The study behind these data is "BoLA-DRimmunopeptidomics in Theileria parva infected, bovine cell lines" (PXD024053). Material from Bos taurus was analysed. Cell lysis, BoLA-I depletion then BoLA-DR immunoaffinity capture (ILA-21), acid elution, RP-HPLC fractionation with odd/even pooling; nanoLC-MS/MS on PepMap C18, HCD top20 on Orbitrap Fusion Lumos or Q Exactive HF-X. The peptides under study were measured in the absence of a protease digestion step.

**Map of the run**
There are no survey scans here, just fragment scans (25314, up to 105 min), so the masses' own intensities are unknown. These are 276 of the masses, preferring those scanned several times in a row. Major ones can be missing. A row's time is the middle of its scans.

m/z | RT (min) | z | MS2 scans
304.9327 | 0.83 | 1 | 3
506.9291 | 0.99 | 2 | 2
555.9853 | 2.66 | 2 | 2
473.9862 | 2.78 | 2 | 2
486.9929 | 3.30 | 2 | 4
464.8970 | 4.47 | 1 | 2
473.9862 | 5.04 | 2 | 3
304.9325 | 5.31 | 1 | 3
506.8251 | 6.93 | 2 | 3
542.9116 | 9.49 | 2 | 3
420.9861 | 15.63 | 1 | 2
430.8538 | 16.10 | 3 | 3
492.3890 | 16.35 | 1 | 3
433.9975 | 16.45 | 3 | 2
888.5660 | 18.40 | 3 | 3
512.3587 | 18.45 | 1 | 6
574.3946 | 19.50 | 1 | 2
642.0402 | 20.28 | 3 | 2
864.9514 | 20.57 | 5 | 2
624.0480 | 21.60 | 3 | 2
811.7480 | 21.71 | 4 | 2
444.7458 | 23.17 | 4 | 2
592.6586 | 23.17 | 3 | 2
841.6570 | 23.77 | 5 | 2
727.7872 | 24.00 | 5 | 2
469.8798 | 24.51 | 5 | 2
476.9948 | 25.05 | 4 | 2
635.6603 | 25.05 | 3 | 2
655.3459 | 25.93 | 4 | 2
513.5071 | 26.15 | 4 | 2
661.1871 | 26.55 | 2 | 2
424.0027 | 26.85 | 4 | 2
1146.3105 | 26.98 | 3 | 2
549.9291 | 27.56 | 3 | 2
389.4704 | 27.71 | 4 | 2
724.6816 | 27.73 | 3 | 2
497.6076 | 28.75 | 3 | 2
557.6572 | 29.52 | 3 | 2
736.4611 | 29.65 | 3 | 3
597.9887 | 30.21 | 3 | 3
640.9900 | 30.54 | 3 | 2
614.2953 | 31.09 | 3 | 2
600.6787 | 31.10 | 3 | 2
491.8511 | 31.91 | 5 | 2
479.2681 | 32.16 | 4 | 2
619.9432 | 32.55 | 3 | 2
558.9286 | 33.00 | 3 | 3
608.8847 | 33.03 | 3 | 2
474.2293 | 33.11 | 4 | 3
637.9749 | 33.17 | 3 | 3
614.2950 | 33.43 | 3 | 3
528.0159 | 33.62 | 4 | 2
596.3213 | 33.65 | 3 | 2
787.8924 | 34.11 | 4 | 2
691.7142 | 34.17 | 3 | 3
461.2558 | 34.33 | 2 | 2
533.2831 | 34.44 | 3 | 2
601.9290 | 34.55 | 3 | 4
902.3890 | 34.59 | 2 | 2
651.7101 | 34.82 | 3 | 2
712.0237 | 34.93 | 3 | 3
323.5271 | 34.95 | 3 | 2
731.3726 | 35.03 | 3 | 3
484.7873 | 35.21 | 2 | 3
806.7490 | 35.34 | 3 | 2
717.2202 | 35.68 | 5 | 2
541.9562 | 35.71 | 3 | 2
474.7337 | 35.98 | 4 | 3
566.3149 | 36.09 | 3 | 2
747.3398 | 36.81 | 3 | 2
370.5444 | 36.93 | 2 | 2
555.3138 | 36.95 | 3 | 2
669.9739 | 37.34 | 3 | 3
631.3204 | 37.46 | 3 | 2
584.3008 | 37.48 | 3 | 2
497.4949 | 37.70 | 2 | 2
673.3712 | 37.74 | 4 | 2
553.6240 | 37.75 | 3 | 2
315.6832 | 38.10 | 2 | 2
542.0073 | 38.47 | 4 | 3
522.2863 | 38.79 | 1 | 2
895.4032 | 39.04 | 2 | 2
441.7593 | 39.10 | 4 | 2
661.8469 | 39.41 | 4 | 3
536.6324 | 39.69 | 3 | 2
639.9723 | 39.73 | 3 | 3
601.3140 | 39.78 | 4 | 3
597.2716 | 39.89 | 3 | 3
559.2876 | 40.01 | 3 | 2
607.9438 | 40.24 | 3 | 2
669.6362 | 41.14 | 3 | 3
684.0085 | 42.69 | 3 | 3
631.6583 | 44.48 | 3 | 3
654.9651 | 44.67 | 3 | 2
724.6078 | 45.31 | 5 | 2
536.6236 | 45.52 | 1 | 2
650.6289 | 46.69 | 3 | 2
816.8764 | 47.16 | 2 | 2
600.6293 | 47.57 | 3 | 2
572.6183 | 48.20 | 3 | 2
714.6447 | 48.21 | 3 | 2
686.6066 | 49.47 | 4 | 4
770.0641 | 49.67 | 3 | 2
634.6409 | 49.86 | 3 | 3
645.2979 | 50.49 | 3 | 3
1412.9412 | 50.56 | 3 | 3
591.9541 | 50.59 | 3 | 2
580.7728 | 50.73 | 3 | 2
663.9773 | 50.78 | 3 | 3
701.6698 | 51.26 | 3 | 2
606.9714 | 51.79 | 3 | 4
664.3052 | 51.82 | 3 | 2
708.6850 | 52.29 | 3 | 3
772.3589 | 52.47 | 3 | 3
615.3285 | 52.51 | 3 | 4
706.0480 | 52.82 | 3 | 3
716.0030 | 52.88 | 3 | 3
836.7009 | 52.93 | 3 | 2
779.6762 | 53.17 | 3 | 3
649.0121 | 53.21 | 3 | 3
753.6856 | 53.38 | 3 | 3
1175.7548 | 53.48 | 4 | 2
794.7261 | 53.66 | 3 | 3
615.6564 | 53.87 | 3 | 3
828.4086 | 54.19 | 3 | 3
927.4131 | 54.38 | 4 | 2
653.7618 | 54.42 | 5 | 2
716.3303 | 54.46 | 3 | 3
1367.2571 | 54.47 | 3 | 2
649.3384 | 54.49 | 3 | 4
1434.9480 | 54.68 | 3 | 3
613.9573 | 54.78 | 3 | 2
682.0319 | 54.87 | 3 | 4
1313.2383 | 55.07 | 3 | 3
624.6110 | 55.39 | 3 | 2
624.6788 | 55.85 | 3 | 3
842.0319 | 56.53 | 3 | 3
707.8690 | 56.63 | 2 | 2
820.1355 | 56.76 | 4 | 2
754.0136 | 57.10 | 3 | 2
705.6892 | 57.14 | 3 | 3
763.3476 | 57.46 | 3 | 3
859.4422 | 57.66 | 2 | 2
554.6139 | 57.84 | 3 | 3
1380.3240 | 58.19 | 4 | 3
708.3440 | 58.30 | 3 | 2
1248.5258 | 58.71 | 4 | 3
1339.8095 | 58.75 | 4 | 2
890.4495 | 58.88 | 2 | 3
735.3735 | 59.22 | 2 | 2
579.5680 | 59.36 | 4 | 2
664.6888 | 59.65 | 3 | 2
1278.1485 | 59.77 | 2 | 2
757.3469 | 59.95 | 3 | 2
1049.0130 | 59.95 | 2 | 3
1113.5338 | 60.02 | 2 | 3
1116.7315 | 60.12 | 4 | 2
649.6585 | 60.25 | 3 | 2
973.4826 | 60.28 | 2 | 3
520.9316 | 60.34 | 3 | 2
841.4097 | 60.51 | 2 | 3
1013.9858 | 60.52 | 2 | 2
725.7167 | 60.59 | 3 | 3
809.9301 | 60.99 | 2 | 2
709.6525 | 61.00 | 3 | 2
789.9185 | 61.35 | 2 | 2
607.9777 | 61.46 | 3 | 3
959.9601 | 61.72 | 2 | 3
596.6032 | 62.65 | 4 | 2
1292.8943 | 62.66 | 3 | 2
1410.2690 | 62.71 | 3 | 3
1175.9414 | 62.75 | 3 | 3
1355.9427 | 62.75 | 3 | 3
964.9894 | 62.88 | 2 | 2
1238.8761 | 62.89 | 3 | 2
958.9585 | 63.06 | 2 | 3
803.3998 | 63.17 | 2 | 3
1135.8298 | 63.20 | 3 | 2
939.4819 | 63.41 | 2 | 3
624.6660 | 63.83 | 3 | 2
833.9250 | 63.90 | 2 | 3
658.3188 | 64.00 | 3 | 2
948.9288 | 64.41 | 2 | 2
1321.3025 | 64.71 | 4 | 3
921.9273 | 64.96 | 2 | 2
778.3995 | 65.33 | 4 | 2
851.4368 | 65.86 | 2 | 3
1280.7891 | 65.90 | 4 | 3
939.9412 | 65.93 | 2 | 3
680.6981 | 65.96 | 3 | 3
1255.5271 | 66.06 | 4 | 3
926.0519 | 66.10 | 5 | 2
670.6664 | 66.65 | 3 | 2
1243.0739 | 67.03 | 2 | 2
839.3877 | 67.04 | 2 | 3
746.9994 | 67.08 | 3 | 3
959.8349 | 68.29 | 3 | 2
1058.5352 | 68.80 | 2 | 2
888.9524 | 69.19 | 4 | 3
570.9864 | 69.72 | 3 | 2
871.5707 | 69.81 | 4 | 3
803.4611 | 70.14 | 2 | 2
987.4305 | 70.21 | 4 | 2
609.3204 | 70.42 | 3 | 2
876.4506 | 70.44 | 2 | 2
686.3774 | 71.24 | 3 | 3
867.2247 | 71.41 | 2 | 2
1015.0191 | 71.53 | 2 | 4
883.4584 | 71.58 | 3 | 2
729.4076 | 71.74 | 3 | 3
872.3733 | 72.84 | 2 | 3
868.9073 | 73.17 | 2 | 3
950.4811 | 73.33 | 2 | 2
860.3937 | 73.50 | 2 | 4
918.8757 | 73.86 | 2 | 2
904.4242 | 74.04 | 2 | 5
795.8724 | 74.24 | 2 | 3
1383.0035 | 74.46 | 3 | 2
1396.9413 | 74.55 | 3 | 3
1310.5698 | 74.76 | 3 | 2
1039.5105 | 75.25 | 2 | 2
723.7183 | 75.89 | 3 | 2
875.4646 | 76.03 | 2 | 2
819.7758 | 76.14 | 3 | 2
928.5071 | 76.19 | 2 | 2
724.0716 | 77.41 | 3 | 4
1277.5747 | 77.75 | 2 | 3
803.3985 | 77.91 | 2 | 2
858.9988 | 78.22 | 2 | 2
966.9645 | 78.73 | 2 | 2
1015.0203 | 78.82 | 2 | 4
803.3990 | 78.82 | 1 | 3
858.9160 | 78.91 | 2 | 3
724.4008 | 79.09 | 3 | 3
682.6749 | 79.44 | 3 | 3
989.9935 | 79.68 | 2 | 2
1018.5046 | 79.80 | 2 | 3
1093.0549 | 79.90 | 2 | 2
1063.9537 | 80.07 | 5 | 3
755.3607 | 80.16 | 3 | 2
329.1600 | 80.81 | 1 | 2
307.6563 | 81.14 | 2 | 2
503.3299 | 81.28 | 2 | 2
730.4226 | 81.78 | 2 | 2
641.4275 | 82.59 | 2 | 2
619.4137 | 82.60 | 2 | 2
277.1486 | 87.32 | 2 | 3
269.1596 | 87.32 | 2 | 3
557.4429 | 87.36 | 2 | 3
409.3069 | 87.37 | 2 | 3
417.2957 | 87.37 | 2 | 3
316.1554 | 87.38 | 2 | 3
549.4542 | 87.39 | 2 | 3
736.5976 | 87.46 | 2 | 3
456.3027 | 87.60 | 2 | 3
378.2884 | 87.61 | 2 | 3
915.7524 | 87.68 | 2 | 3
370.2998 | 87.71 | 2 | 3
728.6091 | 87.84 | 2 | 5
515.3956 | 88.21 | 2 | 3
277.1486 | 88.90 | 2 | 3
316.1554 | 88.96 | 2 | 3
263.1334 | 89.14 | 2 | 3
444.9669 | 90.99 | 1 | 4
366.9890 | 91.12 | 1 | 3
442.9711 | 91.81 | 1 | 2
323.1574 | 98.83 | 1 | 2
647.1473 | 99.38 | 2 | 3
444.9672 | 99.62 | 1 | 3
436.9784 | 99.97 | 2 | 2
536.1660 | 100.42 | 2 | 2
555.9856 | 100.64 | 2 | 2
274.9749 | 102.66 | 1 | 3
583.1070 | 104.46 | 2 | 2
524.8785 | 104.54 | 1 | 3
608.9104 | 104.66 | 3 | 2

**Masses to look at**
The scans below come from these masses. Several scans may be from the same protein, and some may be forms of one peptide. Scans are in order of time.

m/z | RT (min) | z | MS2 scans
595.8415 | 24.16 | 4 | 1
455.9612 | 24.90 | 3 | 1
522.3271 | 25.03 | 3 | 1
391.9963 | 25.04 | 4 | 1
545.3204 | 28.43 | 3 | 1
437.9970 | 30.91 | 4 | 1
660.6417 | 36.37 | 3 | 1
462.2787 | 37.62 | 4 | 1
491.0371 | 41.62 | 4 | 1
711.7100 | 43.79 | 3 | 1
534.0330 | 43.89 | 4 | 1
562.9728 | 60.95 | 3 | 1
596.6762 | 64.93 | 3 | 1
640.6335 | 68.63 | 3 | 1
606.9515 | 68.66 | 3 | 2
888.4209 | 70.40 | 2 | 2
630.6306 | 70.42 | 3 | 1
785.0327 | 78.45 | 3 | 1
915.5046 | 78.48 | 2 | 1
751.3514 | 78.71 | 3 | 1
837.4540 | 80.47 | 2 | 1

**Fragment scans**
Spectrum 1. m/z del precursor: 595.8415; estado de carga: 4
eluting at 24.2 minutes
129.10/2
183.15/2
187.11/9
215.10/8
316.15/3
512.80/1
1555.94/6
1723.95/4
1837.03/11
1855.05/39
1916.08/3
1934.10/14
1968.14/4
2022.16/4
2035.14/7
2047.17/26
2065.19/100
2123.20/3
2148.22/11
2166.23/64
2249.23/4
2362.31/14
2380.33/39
Interpreted peaks: none made
Proposed sequence: not identified

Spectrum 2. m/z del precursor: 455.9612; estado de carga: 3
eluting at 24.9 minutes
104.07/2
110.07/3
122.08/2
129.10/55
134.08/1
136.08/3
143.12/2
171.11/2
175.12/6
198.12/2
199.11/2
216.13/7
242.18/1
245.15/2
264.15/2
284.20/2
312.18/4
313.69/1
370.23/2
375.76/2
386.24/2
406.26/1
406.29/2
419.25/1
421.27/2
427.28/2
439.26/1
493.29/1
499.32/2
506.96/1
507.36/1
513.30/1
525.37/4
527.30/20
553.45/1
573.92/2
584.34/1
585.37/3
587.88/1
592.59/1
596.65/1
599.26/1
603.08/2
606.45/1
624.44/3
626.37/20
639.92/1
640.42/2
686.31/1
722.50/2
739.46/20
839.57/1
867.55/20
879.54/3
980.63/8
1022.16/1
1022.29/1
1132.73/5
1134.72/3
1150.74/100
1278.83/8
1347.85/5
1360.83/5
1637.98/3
Interpreted peaks: 175.12 is y1 +R; 312.18 is y2 +H; 527.30 is y4 +SK; 264.15 is y4++; 626.37 is y5 +V; 313.69 is y5++; 739.46 is y6 +L; 370.23 is y6++; 867.55 is y7 +K; 980.63 is y8 +I; 1150.74 is y10 +GL; 1278.83 is y11 +K; 639.92 is y11++; 216.13 is b2 +SK; 386.24 is b4 +GL; 499.32 is b5 +I; 839.57 is b8 +KLV; 1132.73 is y10-H2O; 198.12 is b2-H2O; 199.11 is b2-NH3; 722.50 is b7-H2O; 143.12 is internal-GL-CO; 171.11 is internal-GL; 242.18 is internal-IK; 284.20 is internal-GLI; 110.07 is Imm-H
Proposed sequence: SKGLIKLVSKHR
ID confidence: 99%
Protein: Small ribosomal subunit protein eS25 (RPS25, Q56JX5)

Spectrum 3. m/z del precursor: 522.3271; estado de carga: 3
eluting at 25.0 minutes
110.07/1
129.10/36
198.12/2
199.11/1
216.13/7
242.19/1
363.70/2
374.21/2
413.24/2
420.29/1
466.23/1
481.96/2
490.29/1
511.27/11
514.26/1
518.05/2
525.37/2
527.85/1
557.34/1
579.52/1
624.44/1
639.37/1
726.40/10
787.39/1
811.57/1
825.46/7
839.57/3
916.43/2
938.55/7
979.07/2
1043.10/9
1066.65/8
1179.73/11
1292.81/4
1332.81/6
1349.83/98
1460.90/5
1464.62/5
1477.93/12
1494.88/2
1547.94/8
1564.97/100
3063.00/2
Compared with scan 2, the neutral mass is about 199.10 Da heavier. Recurring here: that scan's b2 and b8. Moved by the same mass, divided by the ion's charge: scan 2's y1 to 374.21 (y3 here), y2 to 511.27 (y4 here), y4 to 726.40 (y6 here), y4++ to 363.70 (y6++ here), y5 to 825.46 (y7 here).
Interpreted peaks: 374.21 is y3 +RAQ; 511.27 is y4 +H; 639.37 is y5 +K; 726.40 is y6 +S; 363.70 is y6++; 825.46 is y7 +V; 413.24 is y7++; 938.55 is y8 +L; 1066.65 is y9 +K; 1179.73 is y10 +I; 1292.81 is y11 +L; 1349.83 is y12 +G; 1477.93 is y13 +K; 216.13 is b2 +SK; 839.57 is b8; 420.29 is b8++; 527.85 is b10++ +SK; 1332.81 is y12-NH3; 1460.90 is y13-NH3; 198.12 is b2-H2O; 199.11 is b2-NH3; 811.57 is a8; 1564.97 is prec; 242.19 is internal-IK; 110.07 is Imm-H
Proposed sequence: SKGLIKLVSKHRAQ
ID confidence: 99%
Protein: Small ribosomal subunit protein eS25 (RPS25, Q56JX5)

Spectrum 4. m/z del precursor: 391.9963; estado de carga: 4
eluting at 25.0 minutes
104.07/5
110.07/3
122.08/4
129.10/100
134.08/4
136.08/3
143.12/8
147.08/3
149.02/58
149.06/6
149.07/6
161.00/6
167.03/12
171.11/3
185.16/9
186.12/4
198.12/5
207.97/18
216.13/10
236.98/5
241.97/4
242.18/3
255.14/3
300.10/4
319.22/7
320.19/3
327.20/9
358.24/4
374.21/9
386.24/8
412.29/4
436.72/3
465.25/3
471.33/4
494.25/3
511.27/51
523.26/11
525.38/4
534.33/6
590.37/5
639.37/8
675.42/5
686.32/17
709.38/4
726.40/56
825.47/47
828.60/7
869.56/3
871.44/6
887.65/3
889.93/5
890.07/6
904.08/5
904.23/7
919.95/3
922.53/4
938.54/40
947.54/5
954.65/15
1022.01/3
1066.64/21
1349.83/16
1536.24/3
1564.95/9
The same neutral mass as scan 3, at another charge and at about the same time. The peaks in common include scan 3's y3, y4, y5, y6, y7, y8, y9 and y12.
Interpreted peaks: 147.08 is y1 +Q; 374.21 is y3 +RA; 511.27 is y4 +H; 639.37 is y5 +K; 320.19 is y5++; 726.40 is y6 +S; 825.47 is y7 +V; 938.54 is y8 +L; 1066.64 is y9 +K; 590.37 is y10++ +I; 1349.83 is y12 +GL; 675.42 is y12++; 216.13 is b2 +SK; 386.24 is b4 +GL; 494.25 is y4-NH3; 709.38 is y6-NH3; 198.12 is b2-H2O; 255.14 is b3-H2O; 358.24 is a4; 1564.95 is prec; 143.12 is internal-GL-CO; 171.11 is internal-GL; 186.12 is internal-KG; 242.18 is internal-IK; 412.29 is internal-KGLI; 110.07 is Imm-H
Proposed sequence: SKGLIKLVSKHRAQ
ID confidence: 95%
Protein: Small ribosomal subunit protein eS25 (RPS25, Q56JX5)

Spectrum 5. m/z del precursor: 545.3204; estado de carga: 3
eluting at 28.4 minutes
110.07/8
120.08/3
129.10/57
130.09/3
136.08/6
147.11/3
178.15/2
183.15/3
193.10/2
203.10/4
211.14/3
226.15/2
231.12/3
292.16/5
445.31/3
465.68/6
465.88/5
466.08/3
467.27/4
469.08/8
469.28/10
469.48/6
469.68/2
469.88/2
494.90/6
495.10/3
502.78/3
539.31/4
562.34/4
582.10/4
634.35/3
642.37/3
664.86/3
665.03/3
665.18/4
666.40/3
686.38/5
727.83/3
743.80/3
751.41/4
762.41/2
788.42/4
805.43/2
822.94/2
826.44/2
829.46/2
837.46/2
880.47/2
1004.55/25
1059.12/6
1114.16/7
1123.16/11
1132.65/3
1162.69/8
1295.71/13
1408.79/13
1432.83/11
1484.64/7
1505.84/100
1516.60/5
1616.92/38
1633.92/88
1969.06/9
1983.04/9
Interpreted peaks: 1004.55 is y8; 502.78 is y8++; 1132.65 is y9 +K; 1295.71 is y10 +Y; 1408.79 is y11 +I; 1505.84 is y12 +P; 226.15 is b2 +KP; 539.31 is prec-H2O+++; 120.08 is Imm-F; 136.08 is Imm-Y
Proposed sequence: KPIYKPEQTVKFR
ID confidence: 90%
Protein: Alpha-2-macroglobulin (A2M, Q7SIH1)

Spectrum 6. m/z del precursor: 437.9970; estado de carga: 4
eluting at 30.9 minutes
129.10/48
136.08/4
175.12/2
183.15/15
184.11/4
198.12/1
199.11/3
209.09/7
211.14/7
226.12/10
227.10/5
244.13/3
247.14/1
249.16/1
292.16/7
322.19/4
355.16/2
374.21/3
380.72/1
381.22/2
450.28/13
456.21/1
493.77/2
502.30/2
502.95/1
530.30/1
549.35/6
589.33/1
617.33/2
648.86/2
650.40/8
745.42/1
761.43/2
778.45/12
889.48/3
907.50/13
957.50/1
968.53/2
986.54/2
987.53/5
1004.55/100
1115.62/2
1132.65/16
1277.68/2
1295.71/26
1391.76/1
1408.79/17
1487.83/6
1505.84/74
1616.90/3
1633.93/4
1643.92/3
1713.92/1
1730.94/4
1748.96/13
Against scan 5, this peptide measures about 115.02 Da heavier. Shared peaks include scan 5's y8, y9, y10, y11 and y12.
Interpreted peaks: 175.12 is y1 +R; 322.19 is y2 +F; 450.28 is y3 +K; 549.35 is y4 +V; 650.40 is y5 +T; 778.45 is y6 +Q; 907.50 is y7 +E; 1004.55 is y8 +P; 1132.65 is y9 +K; 1295.71 is y10 +Y; 1408.79 is y11 +I; 1505.84 is y12 +P; 1633.93 is y13 +K; 244.13 is b2 +DK; 617.33 is b5 +PIY; 745.42 is b6 +K; 761.43 is y6-NH3; 380.72 is y6-H2O++; 381.22 is y6-NH3++; 986.54 is y8-H2O; 987.53 is y8-NH3; 493.77 is y8-H2O++; 1115.62 is y9-NH3; 1277.68 is y10-H2O; 1391.76 is y11-NH3; 1487.83 is y12-H2O; 1616.90 is y13-NH3; 226.12 is b2-H2O; 227.10 is b2-NH3; 589.33 is a5; 1748.96 is prec; 183.15 is internal-PI-CO; 211.14 is internal-PI; 292.16 is internal-YK; 355.16 is internal-PEQ; 374.21 is internal-PIY; 456.21 is internal-PEQT; 502.30 is internal-KPIY; 136.08 is Imm-Y
Proposed sequence: DKPIYKPEQTVKFR
ID confidence: 99%
Protein: Alpha-2-macroglobulin (A2M, Q7SIH1)

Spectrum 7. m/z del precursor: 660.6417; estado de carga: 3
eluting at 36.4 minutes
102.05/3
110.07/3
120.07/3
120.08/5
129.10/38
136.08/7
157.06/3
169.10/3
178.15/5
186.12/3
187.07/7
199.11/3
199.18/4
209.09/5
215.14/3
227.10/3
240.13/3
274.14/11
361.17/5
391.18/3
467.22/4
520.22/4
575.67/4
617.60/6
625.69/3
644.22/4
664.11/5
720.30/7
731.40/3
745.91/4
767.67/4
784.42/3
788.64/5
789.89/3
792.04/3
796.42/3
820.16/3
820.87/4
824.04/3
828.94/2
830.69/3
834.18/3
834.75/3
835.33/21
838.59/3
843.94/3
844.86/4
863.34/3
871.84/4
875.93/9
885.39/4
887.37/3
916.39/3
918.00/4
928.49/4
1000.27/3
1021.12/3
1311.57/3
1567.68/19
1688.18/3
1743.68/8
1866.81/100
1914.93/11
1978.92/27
Interpreted peaks: 391.18 is y3 +KED; 520.22 is y4 +E; 720.30 is y6 +AE; 835.33 is y7 +D; 820.87 is y14++; 885.39 is y15++ +E; 1866.81 is y16 +P; 916.39 is y8-H2O; 102.05 is Imm-E; 136.08 is Imm-Y
Proposed sequence: IPEDKYTAQVDAEEKED
ID confidence: 90%
Protein: ATP synthase peripheral stalk subunit d, mitochondrial (ATP5PD, P13620)

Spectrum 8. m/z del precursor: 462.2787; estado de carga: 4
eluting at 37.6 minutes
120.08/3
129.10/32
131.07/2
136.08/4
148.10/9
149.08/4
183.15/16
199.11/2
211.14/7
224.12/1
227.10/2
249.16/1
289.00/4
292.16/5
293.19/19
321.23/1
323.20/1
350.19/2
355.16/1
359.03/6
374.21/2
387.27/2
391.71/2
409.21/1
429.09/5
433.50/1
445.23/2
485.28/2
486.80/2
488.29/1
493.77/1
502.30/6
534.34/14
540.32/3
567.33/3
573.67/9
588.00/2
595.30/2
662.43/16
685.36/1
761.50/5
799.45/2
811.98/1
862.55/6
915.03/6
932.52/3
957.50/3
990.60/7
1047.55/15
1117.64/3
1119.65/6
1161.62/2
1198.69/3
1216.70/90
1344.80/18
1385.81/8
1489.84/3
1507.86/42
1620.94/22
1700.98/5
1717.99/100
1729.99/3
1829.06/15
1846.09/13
Compared with scan 5, the neutral mass is about 212.15 Da heavier. Shifted by that mass: scan 5's y8 to 1216.70 (y10 here), y9 to 1344.80 (y11 here), y10 to 1507.86 (y12 here), y11 to 1620.94 (y13 here), y12 to 1717.99 (y14 here).
Interpreted peaks: 387.27 is y3 +RIV; 534.34 is y4 +F; 662.43 is y5 +K; 761.50 is y6 +V; 862.55 is y7 +T; 990.60 is y8 +Q; 1119.65 is y9 +E; 1216.70 is y10 +P; 1344.80 is y11 +K; 1507.86 is y12 +Y; 1620.94 is y13 +I; 1717.99 is y14 +P; 502.30 is b4; 323.20 is y5-NH3++; 486.80 is y8-H2O++; 1198.69 is y10-H2O; 1489.84 is y12-H2O; 1700.98 is y14-NH3; 321.23 is b3-H2O; 485.28 is b4-NH3; 1846.09 is prec; 183.15 is internal-PI-CO; 199.11 is internal-PE-CO; 211.14 is internal-PI; 227.10 is internal-PE; 292.16 is internal-YK; 355.16 is internal-PEQ; 374.21 is internal-PIY; 120.08 is Imm-F; 136.08 is Imm-Y
Proposed sequence: KPIYKPEQTVKFRIV
ID confidence: 99%
Protein: Alpha-2-macroglobulin (A2M, Q7SIH1)

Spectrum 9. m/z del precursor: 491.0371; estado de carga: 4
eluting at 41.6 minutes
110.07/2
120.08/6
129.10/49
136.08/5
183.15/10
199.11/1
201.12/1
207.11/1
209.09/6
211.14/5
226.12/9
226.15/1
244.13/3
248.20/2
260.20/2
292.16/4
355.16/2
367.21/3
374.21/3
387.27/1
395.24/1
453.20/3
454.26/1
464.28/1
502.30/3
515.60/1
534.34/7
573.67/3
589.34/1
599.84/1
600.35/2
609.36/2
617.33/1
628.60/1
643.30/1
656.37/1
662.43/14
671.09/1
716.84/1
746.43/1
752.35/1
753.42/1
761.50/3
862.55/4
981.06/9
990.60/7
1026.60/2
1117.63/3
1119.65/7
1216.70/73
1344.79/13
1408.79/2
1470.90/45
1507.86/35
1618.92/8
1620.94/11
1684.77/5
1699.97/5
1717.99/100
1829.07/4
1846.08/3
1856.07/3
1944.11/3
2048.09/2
Against scan 8, this peptide measures about 115.03 Da heavier. Recurring here: that scan's y7, y8, y9, y10, y11, y12, y13 and y14. Shifted by that mass: that scan's b4 to 617.33 (b5 here).
Interpreted peaks: 387.27 is y3 +RIV; 534.34 is y4 +F; 662.43 is y5 +K; 761.50 is y6 +V; 862.55 is y7 +T; 990.60 is y8 +Q; 1119.65 is y9 +E; 1216.70 is y10 +P; 1344.79 is y11 +K; 1507.86 is y12 +Y; 1620.94 is y13 +I; 1717.99 is y14 +P; 1846.08 is y15 +K; 244.13 is b2 +DK; 454.26 is b4 +PI; 617.33 is b5 +Y; 599.84 is y10-H2O++; 600.35 is y10-NH3++; 1699.97 is y14-H2O; 1829.07 is y15-NH3; 226.12 is b2-H2O; 589.34 is a5; 981.06 is prec++; 183.15 is internal-PI-CO; 201.12 is internal-TV; 211.14 is internal-PI; 226.15 is internal-KP; 292.16 is internal-YK; 355.16 is internal-PEQ; 374.21 is internal-PIY; 502.30 is internal-KPIY; 120.08 is Imm-F; 136.08 is Imm-Y
Proposed sequence: DKPIYKPEQTVKFRIV
ID confidence: 99%
Protein: Alpha-2-macroglobulin (A2M, Q7SIH1)

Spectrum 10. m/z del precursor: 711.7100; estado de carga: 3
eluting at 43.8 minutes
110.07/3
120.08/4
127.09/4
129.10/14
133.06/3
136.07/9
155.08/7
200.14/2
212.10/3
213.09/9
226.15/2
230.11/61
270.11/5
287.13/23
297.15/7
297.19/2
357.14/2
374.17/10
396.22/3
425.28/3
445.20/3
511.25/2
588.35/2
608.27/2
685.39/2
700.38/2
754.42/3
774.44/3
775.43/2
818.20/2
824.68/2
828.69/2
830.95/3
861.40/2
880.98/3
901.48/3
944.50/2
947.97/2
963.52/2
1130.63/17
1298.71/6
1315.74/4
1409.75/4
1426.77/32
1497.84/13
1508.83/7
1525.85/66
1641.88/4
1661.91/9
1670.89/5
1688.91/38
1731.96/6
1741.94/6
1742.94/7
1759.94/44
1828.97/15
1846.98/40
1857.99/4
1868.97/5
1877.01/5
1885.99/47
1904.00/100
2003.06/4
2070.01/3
Interpreted peaks: 133.06 is y1 +N; 230.11 is y2 +P; 287.13 is y3 +G; 374.17 is y4 +S; 445.20 is y5 +A; 608.27 is y6 +Y; 226.15 is b2 +KP; 297.19 is b3 +A; 425.28 is b4 +K; 588.35 is b5 +Y; 1130.63 is b9; 1298.71 is b11 +PA; 1426.77 is b12 +Q; 1525.85 is b13 +V; 1688.91 is b14 +Y; 1759.94 is b15 +A; 1846.98 is b16 +S; 1904.00 is b17 +G; 212.10 is y2-H2O; 213.09 is y2-NH3; 270.11 is y3-NH3; 357.14 is y4-NH3; 1409.75 is b12-NH3; 1508.83 is b13-NH3; 754.42 is b13-H2O++; 1670.89 is b14-H2O; 1741.94 is b15-H2O; 1828.97 is b16-H2O; 1885.99 is b17-H2O; 1731.96 is a15; 127.09 is internal-GP-CO; 155.08 is internal-GP; 200.14 is internal-AK; 297.15 is internal-PAQ; 396.22 is internal-PAQV; 136.07 is Imm-Y; 1742.94 is b15-H2O M+1
Proposed sequence: KPAKYWKLDPAQVYASGPN
ID confidence: 99%
Protein: Transmembrane protein 222 (TMEM222, A0AAA9TR91)

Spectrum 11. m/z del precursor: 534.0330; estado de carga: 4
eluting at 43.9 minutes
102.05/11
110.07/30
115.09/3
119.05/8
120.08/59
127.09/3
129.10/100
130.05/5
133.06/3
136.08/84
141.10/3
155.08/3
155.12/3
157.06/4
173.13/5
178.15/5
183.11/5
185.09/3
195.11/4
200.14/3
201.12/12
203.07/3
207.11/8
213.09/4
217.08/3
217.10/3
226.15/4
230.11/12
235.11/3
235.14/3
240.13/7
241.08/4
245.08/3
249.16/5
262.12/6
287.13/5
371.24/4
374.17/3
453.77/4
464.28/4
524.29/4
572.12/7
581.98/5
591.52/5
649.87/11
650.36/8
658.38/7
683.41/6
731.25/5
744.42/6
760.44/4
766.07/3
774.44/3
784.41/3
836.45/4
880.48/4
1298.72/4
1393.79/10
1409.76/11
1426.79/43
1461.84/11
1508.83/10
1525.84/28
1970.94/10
The same neutral mass as scan 10, in a different charge state and at about the same time. The peaks in common include scan 10's b2, b11, b12, b13, y1, y2, y3 and y4.
Interpreted peaks: 133.06 is y1 +N; 230.11 is y2 +P; 287.13 is y3 +G; 374.17 is y4 +S; 226.15 is b2 +KP; 1298.72 is b11; 649.87 is b11++; 1426.79 is b12 +Q; 1525.84 is b13 +V; 880.48 is b15++ +YA; 213.09 is y2-NH3; 1409.76 is b12-NH3; 1508.83 is b13-NH3; 836.45 is b14-NH3++; 136.08 is Imm-Y
Proposed sequence: KPAKYWKLDPAQVYASGPN
ID confidence: 99%
Protein: Transmembrane protein 222 (TMEM222, A0AAA9TR91)

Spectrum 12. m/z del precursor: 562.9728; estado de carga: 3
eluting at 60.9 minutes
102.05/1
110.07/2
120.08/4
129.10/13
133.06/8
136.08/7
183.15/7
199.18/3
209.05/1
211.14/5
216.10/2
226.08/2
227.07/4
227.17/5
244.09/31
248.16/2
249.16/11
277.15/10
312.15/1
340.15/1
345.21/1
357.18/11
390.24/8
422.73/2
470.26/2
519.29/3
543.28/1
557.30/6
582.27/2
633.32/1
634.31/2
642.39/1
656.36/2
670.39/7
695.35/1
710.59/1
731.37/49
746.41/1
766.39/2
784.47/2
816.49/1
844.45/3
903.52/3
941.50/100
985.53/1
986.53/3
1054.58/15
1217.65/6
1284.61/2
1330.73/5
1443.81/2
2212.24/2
Interpreted peaks: 519.29 is y4; 634.31 is y5 +D; 731.37 is y6 +P; 844.45 is y7 +L; 422.73 is y7++; 941.50 is y8 +P; 1054.58 is y9 +I; 1217.65 is y10 +Y; 1330.73 is y11 +I; 1443.81 is y12 +L; 244.09 is b2 +DQ; 357.18 is b3 +L; 470.26 is b4 +I; 633.32 is b5 +Y; 746.41 is b6 +I; 226.08 is b2-H2O; 227.07 is b2-NH3; 340.15 is b3-NH3; 216.10 is a2; 557.30 is prec-NH3+++; 183.15 is internal-IP-CO; 199.18 is internal-LI-CO; 211.14 is internal-IP; 227.17 is internal-LI; 249.16 is internal-IY-CO; 277.15 is internal-IY; 390.24 is internal-LIY; 102.05 is Imm-E; 136.08 is Imm-Y
Proposed sequence: DQLIYIPLPDEKSR
ID confidence: 99%
Protein: Transitional endoplasmic reticulum ATPase (VCP, Q3ZBT1)

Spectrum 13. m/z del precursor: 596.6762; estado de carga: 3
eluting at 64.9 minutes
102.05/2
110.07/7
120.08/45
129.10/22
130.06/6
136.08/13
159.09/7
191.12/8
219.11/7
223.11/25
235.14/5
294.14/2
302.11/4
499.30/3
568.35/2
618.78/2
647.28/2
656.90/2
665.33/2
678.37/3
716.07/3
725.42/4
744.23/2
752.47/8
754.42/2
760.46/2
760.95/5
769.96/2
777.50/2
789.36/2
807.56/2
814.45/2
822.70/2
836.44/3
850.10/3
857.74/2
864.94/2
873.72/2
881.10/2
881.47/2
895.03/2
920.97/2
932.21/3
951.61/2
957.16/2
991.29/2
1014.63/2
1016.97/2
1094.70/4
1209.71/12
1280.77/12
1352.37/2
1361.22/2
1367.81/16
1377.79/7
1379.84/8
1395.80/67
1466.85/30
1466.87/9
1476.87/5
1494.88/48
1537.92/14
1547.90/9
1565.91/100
Interpreted peaks: 223.11 is y2 +FG; 294.14 is y3 +A; 568.35 is b5; 752.47 is b7 +AL; 1094.70 is b10 +KTI; 1395.80 is b12 +DW; 1494.88 is b13 +V; 1565.91 is b14 +A; 1377.79 is b12-H2O; 1476.87 is b13-H2O; 1547.90 is b14-H2O; 1367.81 is a12; 1466.87 is a13; 1537.92 is a14; 191.12 is internal-AF-CO; 219.11 is internal-AF; 302.11 is internal-DW; 120.08 is Imm-F; 159.09 is Imm-W
Proposed sequence: (+42.01)-AGRKLALKTIDWVAFG
ID confidence: 90%
Protein: ATP synthase peripheral stalk subunit d, mitochondrial (ATP5PD, P13620)

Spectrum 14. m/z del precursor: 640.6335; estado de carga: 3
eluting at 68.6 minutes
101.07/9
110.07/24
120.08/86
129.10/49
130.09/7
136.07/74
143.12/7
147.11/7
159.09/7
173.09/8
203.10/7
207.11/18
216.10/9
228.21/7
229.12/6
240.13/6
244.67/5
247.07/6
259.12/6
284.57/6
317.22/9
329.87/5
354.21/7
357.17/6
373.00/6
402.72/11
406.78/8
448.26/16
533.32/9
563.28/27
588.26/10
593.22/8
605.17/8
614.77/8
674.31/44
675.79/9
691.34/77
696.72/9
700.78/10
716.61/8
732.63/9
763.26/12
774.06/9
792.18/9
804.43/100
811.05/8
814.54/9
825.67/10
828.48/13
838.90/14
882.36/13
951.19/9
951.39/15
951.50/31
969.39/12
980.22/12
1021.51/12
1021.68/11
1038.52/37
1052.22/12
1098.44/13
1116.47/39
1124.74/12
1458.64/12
Interpreted peaks: 147.11 is y1 +K; 317.22 is y3 +GL; 448.26 is y4 +M; 563.28 is y5 +D; 691.34 is y6 +Q; 804.43 is y7 +L; 402.72 is y7++; 951.50 is y8 +F; 1038.52 is y9 +S; 216.10 is b2 +TN; 588.26 is b5 +EKD; 882.36 is b7 +MY; 969.39 is b8 +S; 1116.47 is b9 +F; 129.10 is y1-H2O; 130.09 is y1-NH3; 674.31 is y6-NH3; 1098.44 is b9-H2O; 247.07 is internal-DM; 357.17 is internal-LQD; 101.07 is Imm-Q; 120.08 is Imm-F; 136.07 is Imm-Y
Proposed sequence: TNEKDMYSFLQDMGLK
ID confidence: 99%
Protein: Alpha-2-macroglobulin (A2M, Q7SIH1)

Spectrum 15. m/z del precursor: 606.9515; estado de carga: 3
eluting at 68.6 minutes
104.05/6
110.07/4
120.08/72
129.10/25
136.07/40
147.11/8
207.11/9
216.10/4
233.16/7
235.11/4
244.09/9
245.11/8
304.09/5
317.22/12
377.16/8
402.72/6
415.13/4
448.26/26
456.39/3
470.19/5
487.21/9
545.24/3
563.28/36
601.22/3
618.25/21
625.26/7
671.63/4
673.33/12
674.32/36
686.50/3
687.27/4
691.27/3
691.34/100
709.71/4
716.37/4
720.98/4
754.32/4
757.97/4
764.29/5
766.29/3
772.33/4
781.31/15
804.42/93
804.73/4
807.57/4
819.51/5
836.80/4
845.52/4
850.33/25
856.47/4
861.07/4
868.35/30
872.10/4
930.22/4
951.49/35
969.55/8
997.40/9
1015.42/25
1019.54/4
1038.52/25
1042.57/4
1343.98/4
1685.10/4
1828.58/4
Against scan 14, the neutral mass is about 101.05 Da lighter. Recurring here: that scan's y3, y4, y5, y6, y7, y7++, y8 and y9. Shifted by that mass: that scan's b5 to 487.21 (b4 here), b7 to 781.31 (b6 here), b8 to 868.35 (b7 here), b9 to 1015.42 (b8 here).
Interpreted peaks: 147.11 is y1 +K; 317.22 is y3 +GL; 448.26 is y4 +M; 563.28 is y5 +D; 691.34 is y6 +Q; 804.42 is y7 +L; 402.72 is y7++; 951.49 is y8 +F; 1038.52 is y9 +S; 244.09 is b2 +NE; 487.21 is b4 +KD; 618.25 is b5 +M; 781.31 is b6 +Y; 868.35 is b7 +S; 1015.42 is b8 +F; 129.10 is y1-H2O; 673.33 is y6-H2O; 674.32 is y6-NH3; 470.19 is b4-NH3; 235.11 is b4-H2O++; 601.22 is b5-NH3; 764.29 is b6-NH3; 850.33 is b7-H2O; 997.40 is b8-H2O; 216.10 is a2; 304.09 is internal-DMG; 104.05 is Imm-M; 120.08 is Imm-F; 136.07 is Imm-Y
Proposed sequence: NEKDMYSFLQDMGLK
ID confidence: 99%
Protein: Alpha-2-macroglobulin (A2M, Q7SIH1)

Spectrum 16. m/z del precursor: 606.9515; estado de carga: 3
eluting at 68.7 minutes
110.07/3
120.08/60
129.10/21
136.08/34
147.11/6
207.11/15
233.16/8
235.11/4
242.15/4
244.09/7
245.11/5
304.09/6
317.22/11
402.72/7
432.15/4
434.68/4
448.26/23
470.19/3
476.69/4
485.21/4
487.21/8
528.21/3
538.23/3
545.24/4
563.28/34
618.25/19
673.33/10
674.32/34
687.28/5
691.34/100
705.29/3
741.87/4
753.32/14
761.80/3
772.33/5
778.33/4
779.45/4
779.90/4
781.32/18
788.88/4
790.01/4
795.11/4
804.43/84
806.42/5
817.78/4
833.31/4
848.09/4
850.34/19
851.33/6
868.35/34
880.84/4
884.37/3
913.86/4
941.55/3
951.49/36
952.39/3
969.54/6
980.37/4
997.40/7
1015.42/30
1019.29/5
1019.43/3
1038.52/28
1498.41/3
Same precursor as scan 15 and at about the same time. The peaks in common include that scan's y3, y4, y5, y6, y7, y7++, y8 and y9.
Interpreted peaks: 147.11 is y1 +K; 317.22 is y3 +GL; 448.26 is y4 +M; 563.28 is y5 +D; 691.34 is y6 +Q; 804.43 is y7 +L; 402.72 is y7++; 951.49 is y8 +F; 1038.52 is y9 +S; 244.09 is b2 +NE; 487.21 is b4 +KD; 618.25 is b5 +M; 781.32 is b6 +Y; 868.35 is b7 +S; 434.68 is b7++; 1015.42 is b8 +F; 129.10 is y1-H2O; 673.33 is y6-H2O; 674.32 is y6-NH3; 470.19 is b4-NH3; 235.11 is b4-H2O++; 850.34 is b7-H2O; 997.40 is b8-H2O; 753.32 is a6; 242.15 is internal-LQ; 304.09 is internal-DMG; 432.15 is internal-QDMG; 538.23 is internal-KDMY; 120.08 is Imm-F; 136.08 is Imm-Y
Proposed sequence: NEKDMYSFLQDMGLK
ID confidence: 99%
Protein: Alpha-2-macroglobulin (A2M, Q7SIH1)

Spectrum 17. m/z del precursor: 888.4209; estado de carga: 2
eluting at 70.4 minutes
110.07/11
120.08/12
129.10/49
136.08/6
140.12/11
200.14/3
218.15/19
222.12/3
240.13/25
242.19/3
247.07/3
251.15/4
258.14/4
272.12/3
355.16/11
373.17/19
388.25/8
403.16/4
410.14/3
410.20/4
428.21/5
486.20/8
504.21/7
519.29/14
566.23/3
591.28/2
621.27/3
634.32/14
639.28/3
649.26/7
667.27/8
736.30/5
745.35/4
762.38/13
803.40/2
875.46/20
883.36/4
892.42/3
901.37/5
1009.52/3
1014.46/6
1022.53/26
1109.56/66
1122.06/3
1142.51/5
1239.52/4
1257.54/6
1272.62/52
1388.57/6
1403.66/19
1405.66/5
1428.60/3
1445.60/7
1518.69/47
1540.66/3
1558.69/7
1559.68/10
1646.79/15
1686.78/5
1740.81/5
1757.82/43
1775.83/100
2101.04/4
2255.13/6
Interpreted peaks: 218.15 is y2 +KA; 388.25 is y4 +GL; 519.29 is y5 +M; 634.32 is y6 +D; 762.38 is y7 +Q; 875.46 is y8 +L; 1022.53 is y9 +F; 1109.56 is y10 +S; 1272.62 is y11 +Y; 1403.66 is y12 +M; 1518.69 is y13 +D; 1646.79 is y14 +K; 258.14 is b2 +EK; 373.17 is b3 +D; 504.21 is b4 +M; 667.27 is b5 +Y; 901.37 is b7 +SF; 1014.46 is b8 +L; 1142.51 is b9 +Q; 1257.54 is b10 +D; 1388.57 is b11 +M; 1445.60 is b12 +G; 1558.69 is b13 +L; 1686.78 is b14 +K; 200.14 is y2-H2O; 745.35 is y7-NH3; 240.13 is b2-H2O; 355.16 is b3-H2O; 486.20 is b4-H2O; 649.26 is b5-H2O; 736.30 is b6-H2O; 883.36 is b7-H2O; 1239.52 is b10-H2O; 1540.66 is b13-H2O; 639.28 is a5; 1775.83 is prec; 242.19 is internal-LK; 247.07 is internal-DM; 410.14 is internal-DMY; 120.08 is Imm-F; 136.08 is Imm-Y; 1559.68 is b13 M+1
Proposed sequence: EKDMYSFLQDMGLKA
ID confidence: 99%
Protein: Alpha-2-macroglobulin (A2M, Q7SIH1)

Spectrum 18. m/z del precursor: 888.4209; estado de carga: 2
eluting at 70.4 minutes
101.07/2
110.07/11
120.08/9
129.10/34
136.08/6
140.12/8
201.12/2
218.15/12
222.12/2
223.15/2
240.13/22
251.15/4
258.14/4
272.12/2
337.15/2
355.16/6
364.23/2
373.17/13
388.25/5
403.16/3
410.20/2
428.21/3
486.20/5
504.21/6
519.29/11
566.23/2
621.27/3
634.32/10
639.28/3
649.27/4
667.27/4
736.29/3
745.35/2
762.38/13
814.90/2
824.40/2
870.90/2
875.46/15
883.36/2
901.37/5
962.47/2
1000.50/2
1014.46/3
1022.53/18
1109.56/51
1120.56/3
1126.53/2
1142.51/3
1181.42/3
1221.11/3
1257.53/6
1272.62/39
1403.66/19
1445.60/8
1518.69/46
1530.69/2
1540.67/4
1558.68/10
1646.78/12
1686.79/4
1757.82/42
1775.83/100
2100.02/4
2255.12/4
The same precursor as scan 17 and at about the same time. Recurring here: scan 17's y7, y8, y9, y10, y11, y12, y13 and y14.
Interpreted peaks: 218.15 is y2 +KA; 388.25 is y4 +GL; 519.29 is y5 +M; 634.32 is y6 +D; 762.38 is y7 +Q; 875.46 is y8 +L; 1022.53 is y9 +F; 1109.56 is y10 +S; 1272.62 is y11 +Y; 1403.66 is y12 +M; 1518.69 is y13 +D; 1646.78 is y14 +K; 258.14 is b2 +EK; 373.17 is b3 +D; 504.21 is b4 +M; 667.27 is b5 +Y; 901.37 is b7 +SF; 1014.46 is b8 +L; 1142.51 is b9 +Q; 1445.60 is b12 +DMG; 1558.68 is b13 +L; 1686.79 is b14 +K; 201.12 is y2-NH3; 745.35 is y7-NH3; 814.90 is y14-H2O++; 240.13 is b2-H2O; 355.16 is b3-H2O; 486.20 is b4-H2O; 649.27 is b5-H2O; 736.29 is b6-H2O; 883.36 is b7-H2O; 1540.67 is b13-H2O; 639.28 is a5; 1530.69 is a13; 1775.83 is prec; 101.07 is Imm-Q; 120.08 is Imm-F; 136.08 is Imm-Y
Proposed sequence: EKDMYSFLQDMGLKA
ID confidence: 99%
Protein: Alpha-2-macroglobulin (A2M, Q7SIH1)

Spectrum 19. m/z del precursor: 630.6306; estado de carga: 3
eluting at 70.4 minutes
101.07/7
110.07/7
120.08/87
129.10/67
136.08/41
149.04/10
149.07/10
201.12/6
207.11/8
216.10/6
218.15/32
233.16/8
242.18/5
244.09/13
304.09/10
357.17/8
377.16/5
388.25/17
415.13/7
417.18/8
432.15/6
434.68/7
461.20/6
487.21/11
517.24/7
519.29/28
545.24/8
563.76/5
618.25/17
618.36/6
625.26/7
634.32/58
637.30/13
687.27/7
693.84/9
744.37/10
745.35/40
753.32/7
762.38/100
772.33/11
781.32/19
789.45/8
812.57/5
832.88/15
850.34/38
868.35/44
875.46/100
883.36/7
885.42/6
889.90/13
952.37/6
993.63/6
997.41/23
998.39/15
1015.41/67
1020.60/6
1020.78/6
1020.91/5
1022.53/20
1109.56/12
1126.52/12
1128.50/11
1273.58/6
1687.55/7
Compared with scan 15, the neutral mass is about 71.04 Da heavier. The peaks in common include that scan's b2, b4, b5, b6, b7 and b8. Shifted by that mass: that scan's y1 to 218.15 (y2 here), y3 to 388.25 (y4 here), y4 to 519.29 (y5 here), y5 to 634.32 (y6 here), y6 to 762.38 (y7 here).
Interpreted peaks: 218.15 is y2 +KA; 388.25 is y4 +GL; 519.29 is y5 +M; 634.32 is y6 +D; 762.38 is y7 +Q; 875.46 is y8 +L; 1022.53 is y9 +F; 1109.56 is y10 +S; 244.09 is b2 +NE; 487.21 is b4 +KD; 618.25 is b5 +M; 781.32 is b6 +Y; 868.35 is b7 +S; 434.68 is b7++; 1015.41 is b8 +F; 1128.50 is b9 +L; 201.12 is y2-NH3; 744.37 is y7-H2O; 745.35 is y7-NH3; 850.34 is b7-H2O; 997.41 is b8-H2O; 998.39 is b8-NH3; 216.10 is a2; 753.32 is a6; 242.18 is internal-LK; 304.09 is internal-DMG; 357.17 is internal-LQD; 417.18 is internal-DMGL; 432.15 is internal-QDMG; 101.07 is Imm-Q; 120.08 is Imm-F; 136.08 is Imm-Y
Proposed sequence: NEKDMYSFLQDMGLKA
ID confidence: 99%
Protein: Alpha-2-macroglobulin (A2M, Q7SIH1)

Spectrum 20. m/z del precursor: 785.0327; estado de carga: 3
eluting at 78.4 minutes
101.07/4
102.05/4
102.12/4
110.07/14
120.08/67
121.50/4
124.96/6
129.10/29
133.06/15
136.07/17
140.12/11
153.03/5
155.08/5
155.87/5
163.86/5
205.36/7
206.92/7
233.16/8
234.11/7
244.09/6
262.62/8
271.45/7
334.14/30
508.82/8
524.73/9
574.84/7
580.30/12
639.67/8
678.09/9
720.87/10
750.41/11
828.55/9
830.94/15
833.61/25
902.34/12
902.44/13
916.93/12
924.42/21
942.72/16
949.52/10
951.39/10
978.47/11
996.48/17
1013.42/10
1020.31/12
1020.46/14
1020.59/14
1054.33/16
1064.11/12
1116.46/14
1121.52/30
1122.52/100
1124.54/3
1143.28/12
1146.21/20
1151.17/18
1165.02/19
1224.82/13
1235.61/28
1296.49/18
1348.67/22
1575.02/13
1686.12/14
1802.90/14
Compared with scan 14, the neutral mass is about 433.20 Da heavier. Recurring here: that scan's b9. Shifted by that mass: scan 14's y1 to 580.30 (y5 here), y3 to 750.41 (y7 here), y5 to 996.48 (y9 here), y6 to 1124.54 (y10 here).
Interpreted peaks: 133.06 is y1 +N; 234.11 is y2 +T; 580.30 is y5 +KAF; 750.41 is y7 +GL; 996.48 is y9 +DM; 1124.54 is y10 +Q; 1116.46 is b9; 978.47 is y9-H2O; 951.39 is b8-H2O; 101.07 is Imm-Q; 102.05 is Imm-E; 120.08 is Imm-F; 136.07 is Imm-Y
Proposed sequence: TNEKDMYSFLQDMGLKAFTN
ID confidence: 90%
Protein: Alpha-2-macroglobulin (A2M, Q7SIH1)

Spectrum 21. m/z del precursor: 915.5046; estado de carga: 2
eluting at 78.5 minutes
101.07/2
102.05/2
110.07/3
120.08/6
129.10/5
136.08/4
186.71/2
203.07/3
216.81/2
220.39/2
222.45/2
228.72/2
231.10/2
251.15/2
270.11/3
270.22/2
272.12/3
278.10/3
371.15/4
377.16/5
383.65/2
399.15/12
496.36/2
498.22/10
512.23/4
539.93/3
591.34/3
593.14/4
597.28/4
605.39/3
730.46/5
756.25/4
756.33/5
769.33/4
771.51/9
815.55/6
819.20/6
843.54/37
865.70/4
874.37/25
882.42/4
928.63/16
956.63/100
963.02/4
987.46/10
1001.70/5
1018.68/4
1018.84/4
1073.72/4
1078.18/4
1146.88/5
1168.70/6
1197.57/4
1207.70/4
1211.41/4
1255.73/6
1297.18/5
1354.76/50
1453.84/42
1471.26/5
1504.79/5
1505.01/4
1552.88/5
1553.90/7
Interpreted peaks: 278.10 is y3 +GDS; 377.16 is y4 +V; 874.37 is y9; 987.46 is y10 +L; 496.36 is b4; 730.46 is b6 +YA; 843.54 is b7 +I; 956.63 is b8 +L; 1168.70 is b10 +PD; 1354.76 is b12 +GE; 1453.84 is b13 +V; 203.07 is y2-H2O; 1207.70 is b11-H2O; 815.55 is a7; 928.63 is a8; 270.11 is internal-PDG; 272.12 is internal-VGD; 399.15 is internal-PDGE; 498.22 is internal-PDGEV; 597.28 is internal-PDGEVV; 102.05 is Imm-E; 136.08 is Imm-Y
Proposed sequence: RLLIYAILPDGEVVGDS
ID confidence: 99%
Protein: Alpha-2-macroglobulin (A2M, Q7SIH1)

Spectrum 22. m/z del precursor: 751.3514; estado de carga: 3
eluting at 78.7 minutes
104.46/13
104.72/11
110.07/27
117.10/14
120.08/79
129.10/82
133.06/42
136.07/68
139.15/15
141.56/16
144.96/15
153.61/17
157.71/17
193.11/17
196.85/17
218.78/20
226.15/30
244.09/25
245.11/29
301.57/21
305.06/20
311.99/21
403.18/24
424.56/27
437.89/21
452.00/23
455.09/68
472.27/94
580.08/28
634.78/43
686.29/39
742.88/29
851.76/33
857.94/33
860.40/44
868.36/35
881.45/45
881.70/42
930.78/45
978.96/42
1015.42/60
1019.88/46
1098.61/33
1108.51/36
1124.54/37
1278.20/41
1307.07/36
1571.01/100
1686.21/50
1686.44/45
Compared with scan 20, this peptide measures about 101.04 Da lighter. Recurring here: that scan's y1 and y10. Moved by the same mass: scan 20's b9 to 1015.42 (b8 here).
Interpreted peaks: 133.06 is y1 +N; 881.45 is y8; 1124.54 is y10 +QD; 244.09 is b2 +NE; 868.36 is b7; 1015.42 is b8 +F; 686.29 is b11++ +LQD; 120.08 is Imm-F; 136.07 is Imm-Y
Proposed sequence: NEKDMYSFLQDMGLKAFTN
ID confidence: 90%
Protein: Alpha-2-macroglobulin (A2M, Q7SIH1)

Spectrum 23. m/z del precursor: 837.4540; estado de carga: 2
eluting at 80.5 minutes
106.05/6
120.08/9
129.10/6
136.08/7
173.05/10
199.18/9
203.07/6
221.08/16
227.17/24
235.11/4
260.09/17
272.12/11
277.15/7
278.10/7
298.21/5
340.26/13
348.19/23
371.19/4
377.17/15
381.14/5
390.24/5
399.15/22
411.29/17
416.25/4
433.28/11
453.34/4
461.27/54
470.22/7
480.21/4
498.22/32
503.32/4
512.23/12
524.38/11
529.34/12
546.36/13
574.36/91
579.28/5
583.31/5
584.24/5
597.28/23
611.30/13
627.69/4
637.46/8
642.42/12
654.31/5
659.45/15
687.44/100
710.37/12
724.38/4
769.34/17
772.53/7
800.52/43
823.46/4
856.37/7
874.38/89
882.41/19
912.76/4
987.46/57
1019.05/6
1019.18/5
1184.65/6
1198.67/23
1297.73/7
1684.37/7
Relative to scan 21, the neutral mass is about 156.10 Da lighter. Shared peaks include scan 21's y3, y4, y9 and y10. Moved by the same mass: scan 21's b4 to 340.26 (b3 here), b6 to 574.36 (b5 here), b7 to 687.44 (b6 here), b8 to 800.52 (b7 here), b12 to 1198.67 (b11 here).
Interpreted peaks: 106.05 is y1 +S; 221.08 is y2 +D; 278.10 is y3 +G; 377.17 is y4 +V; 874.38 is y9; 987.46 is y10 +L; 227.17 is b2 +LL; 340.26 is b3 +I; 503.32 is b4 +Y; 574.36 is b5 +A; 687.44 is b6 +I; 800.52 is b7 +L; 1198.67 is b11; 1297.73 is b12 +V; 203.07 is y2-H2O; 260.09 is y3-H2O; 856.37 is y9-H2O; 199.18 is a2; 546.36 is a5; 659.45 is a6; 772.53 is a7; 173.05 is internal-DG; 235.11 is internal-YA; 272.12 is internal-VGD; 277.15 is internal-IY; 298.21 is internal-AIL; 348.19 is internal-IYA; 371.19 is internal-VVGD; 390.24 is internal-LIY; 399.15 is internal-PDGE; 461.27 is internal-LIYA; 498.22 is internal-PDGEV; 597.28 is internal-PDGEVV; 136.08 is Imm-Y
Proposed sequence: LLIYAILPDGEVVGDS
ID confidence: 99%
Protein: Alpha-2-macroglobulin (A2M, Q7SIH1)

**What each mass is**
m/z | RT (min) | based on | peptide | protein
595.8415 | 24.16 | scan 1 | not assigned | -
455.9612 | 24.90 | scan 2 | SKGLIKLVSKHR | RPS25
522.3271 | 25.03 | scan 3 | SKGLIKLVSKHRAQ | RPS25
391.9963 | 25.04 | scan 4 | SKGLIKLVSKHRAQ | RPS25
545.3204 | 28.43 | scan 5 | KPIYKPEQTVKFR | A2M
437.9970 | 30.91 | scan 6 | DKPIYKPEQTVKFR | A2M
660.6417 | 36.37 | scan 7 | IPEDKYTAQVDAEEKED | ATP5PD
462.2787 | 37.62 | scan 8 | KPIYKPEQTVKFRIV | A2M
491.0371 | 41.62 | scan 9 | DKPIYKPEQTVKFRIV | A2M
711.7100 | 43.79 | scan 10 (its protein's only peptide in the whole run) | KPAKYWKLDPAQVYASGPN | TMEM222 (rests on one peptide)
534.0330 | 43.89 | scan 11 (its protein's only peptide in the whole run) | KPAKYWKLDPAQVYASGPN | TMEM222 (rests on one peptide)
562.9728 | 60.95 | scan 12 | DQLIYIPLPDEKSR | VCP
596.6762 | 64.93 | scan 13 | (+42.01)-AGRKLALKTIDWVAFG | ATP5PD
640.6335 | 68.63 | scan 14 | TNEKDMYSFLQDMGLK | A2M
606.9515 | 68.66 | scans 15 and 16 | NEKDMYSFLQDMGLK | A2M
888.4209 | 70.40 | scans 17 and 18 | EKDMYSFLQDMGLKA | A2M
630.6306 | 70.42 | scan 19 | NEKDMYSFLQDMGLKA | A2M
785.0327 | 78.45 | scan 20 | TNEKDMYSFLQDMGLKAFTN | A2M
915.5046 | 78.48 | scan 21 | RLLIYAILPDGEVVGDS | A2M
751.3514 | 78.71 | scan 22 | NEKDMYSFLQDMGLKAFTN | A2M
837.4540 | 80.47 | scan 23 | LLIYAILPDGEVVGDS | A2M

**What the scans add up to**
- Scans 2, 3 and 4: 2 peptides of Small ribosomal subunit protein eS25 (RPS25, Q56JX5). These scans cover residues 93-106 of its 125 residues.
- Scans 5, 6, 8, 9, 14, 15, 16, 17, 18, 19, 20, 21, 22 and 23: 12 peptides of Alpha-2-macroglobulin (A2M, Q7SIH1). These scans cover residues 134-149, 539-555 and 663-682 of its 1510 residues.
- Scans 7 and 13: 2 peptides of ATP synthase peripheral stalk subunit d, mitochondrial (ATP5PD, P13620). These scans cover residues 2-17 and 81-97 of its 161 residues.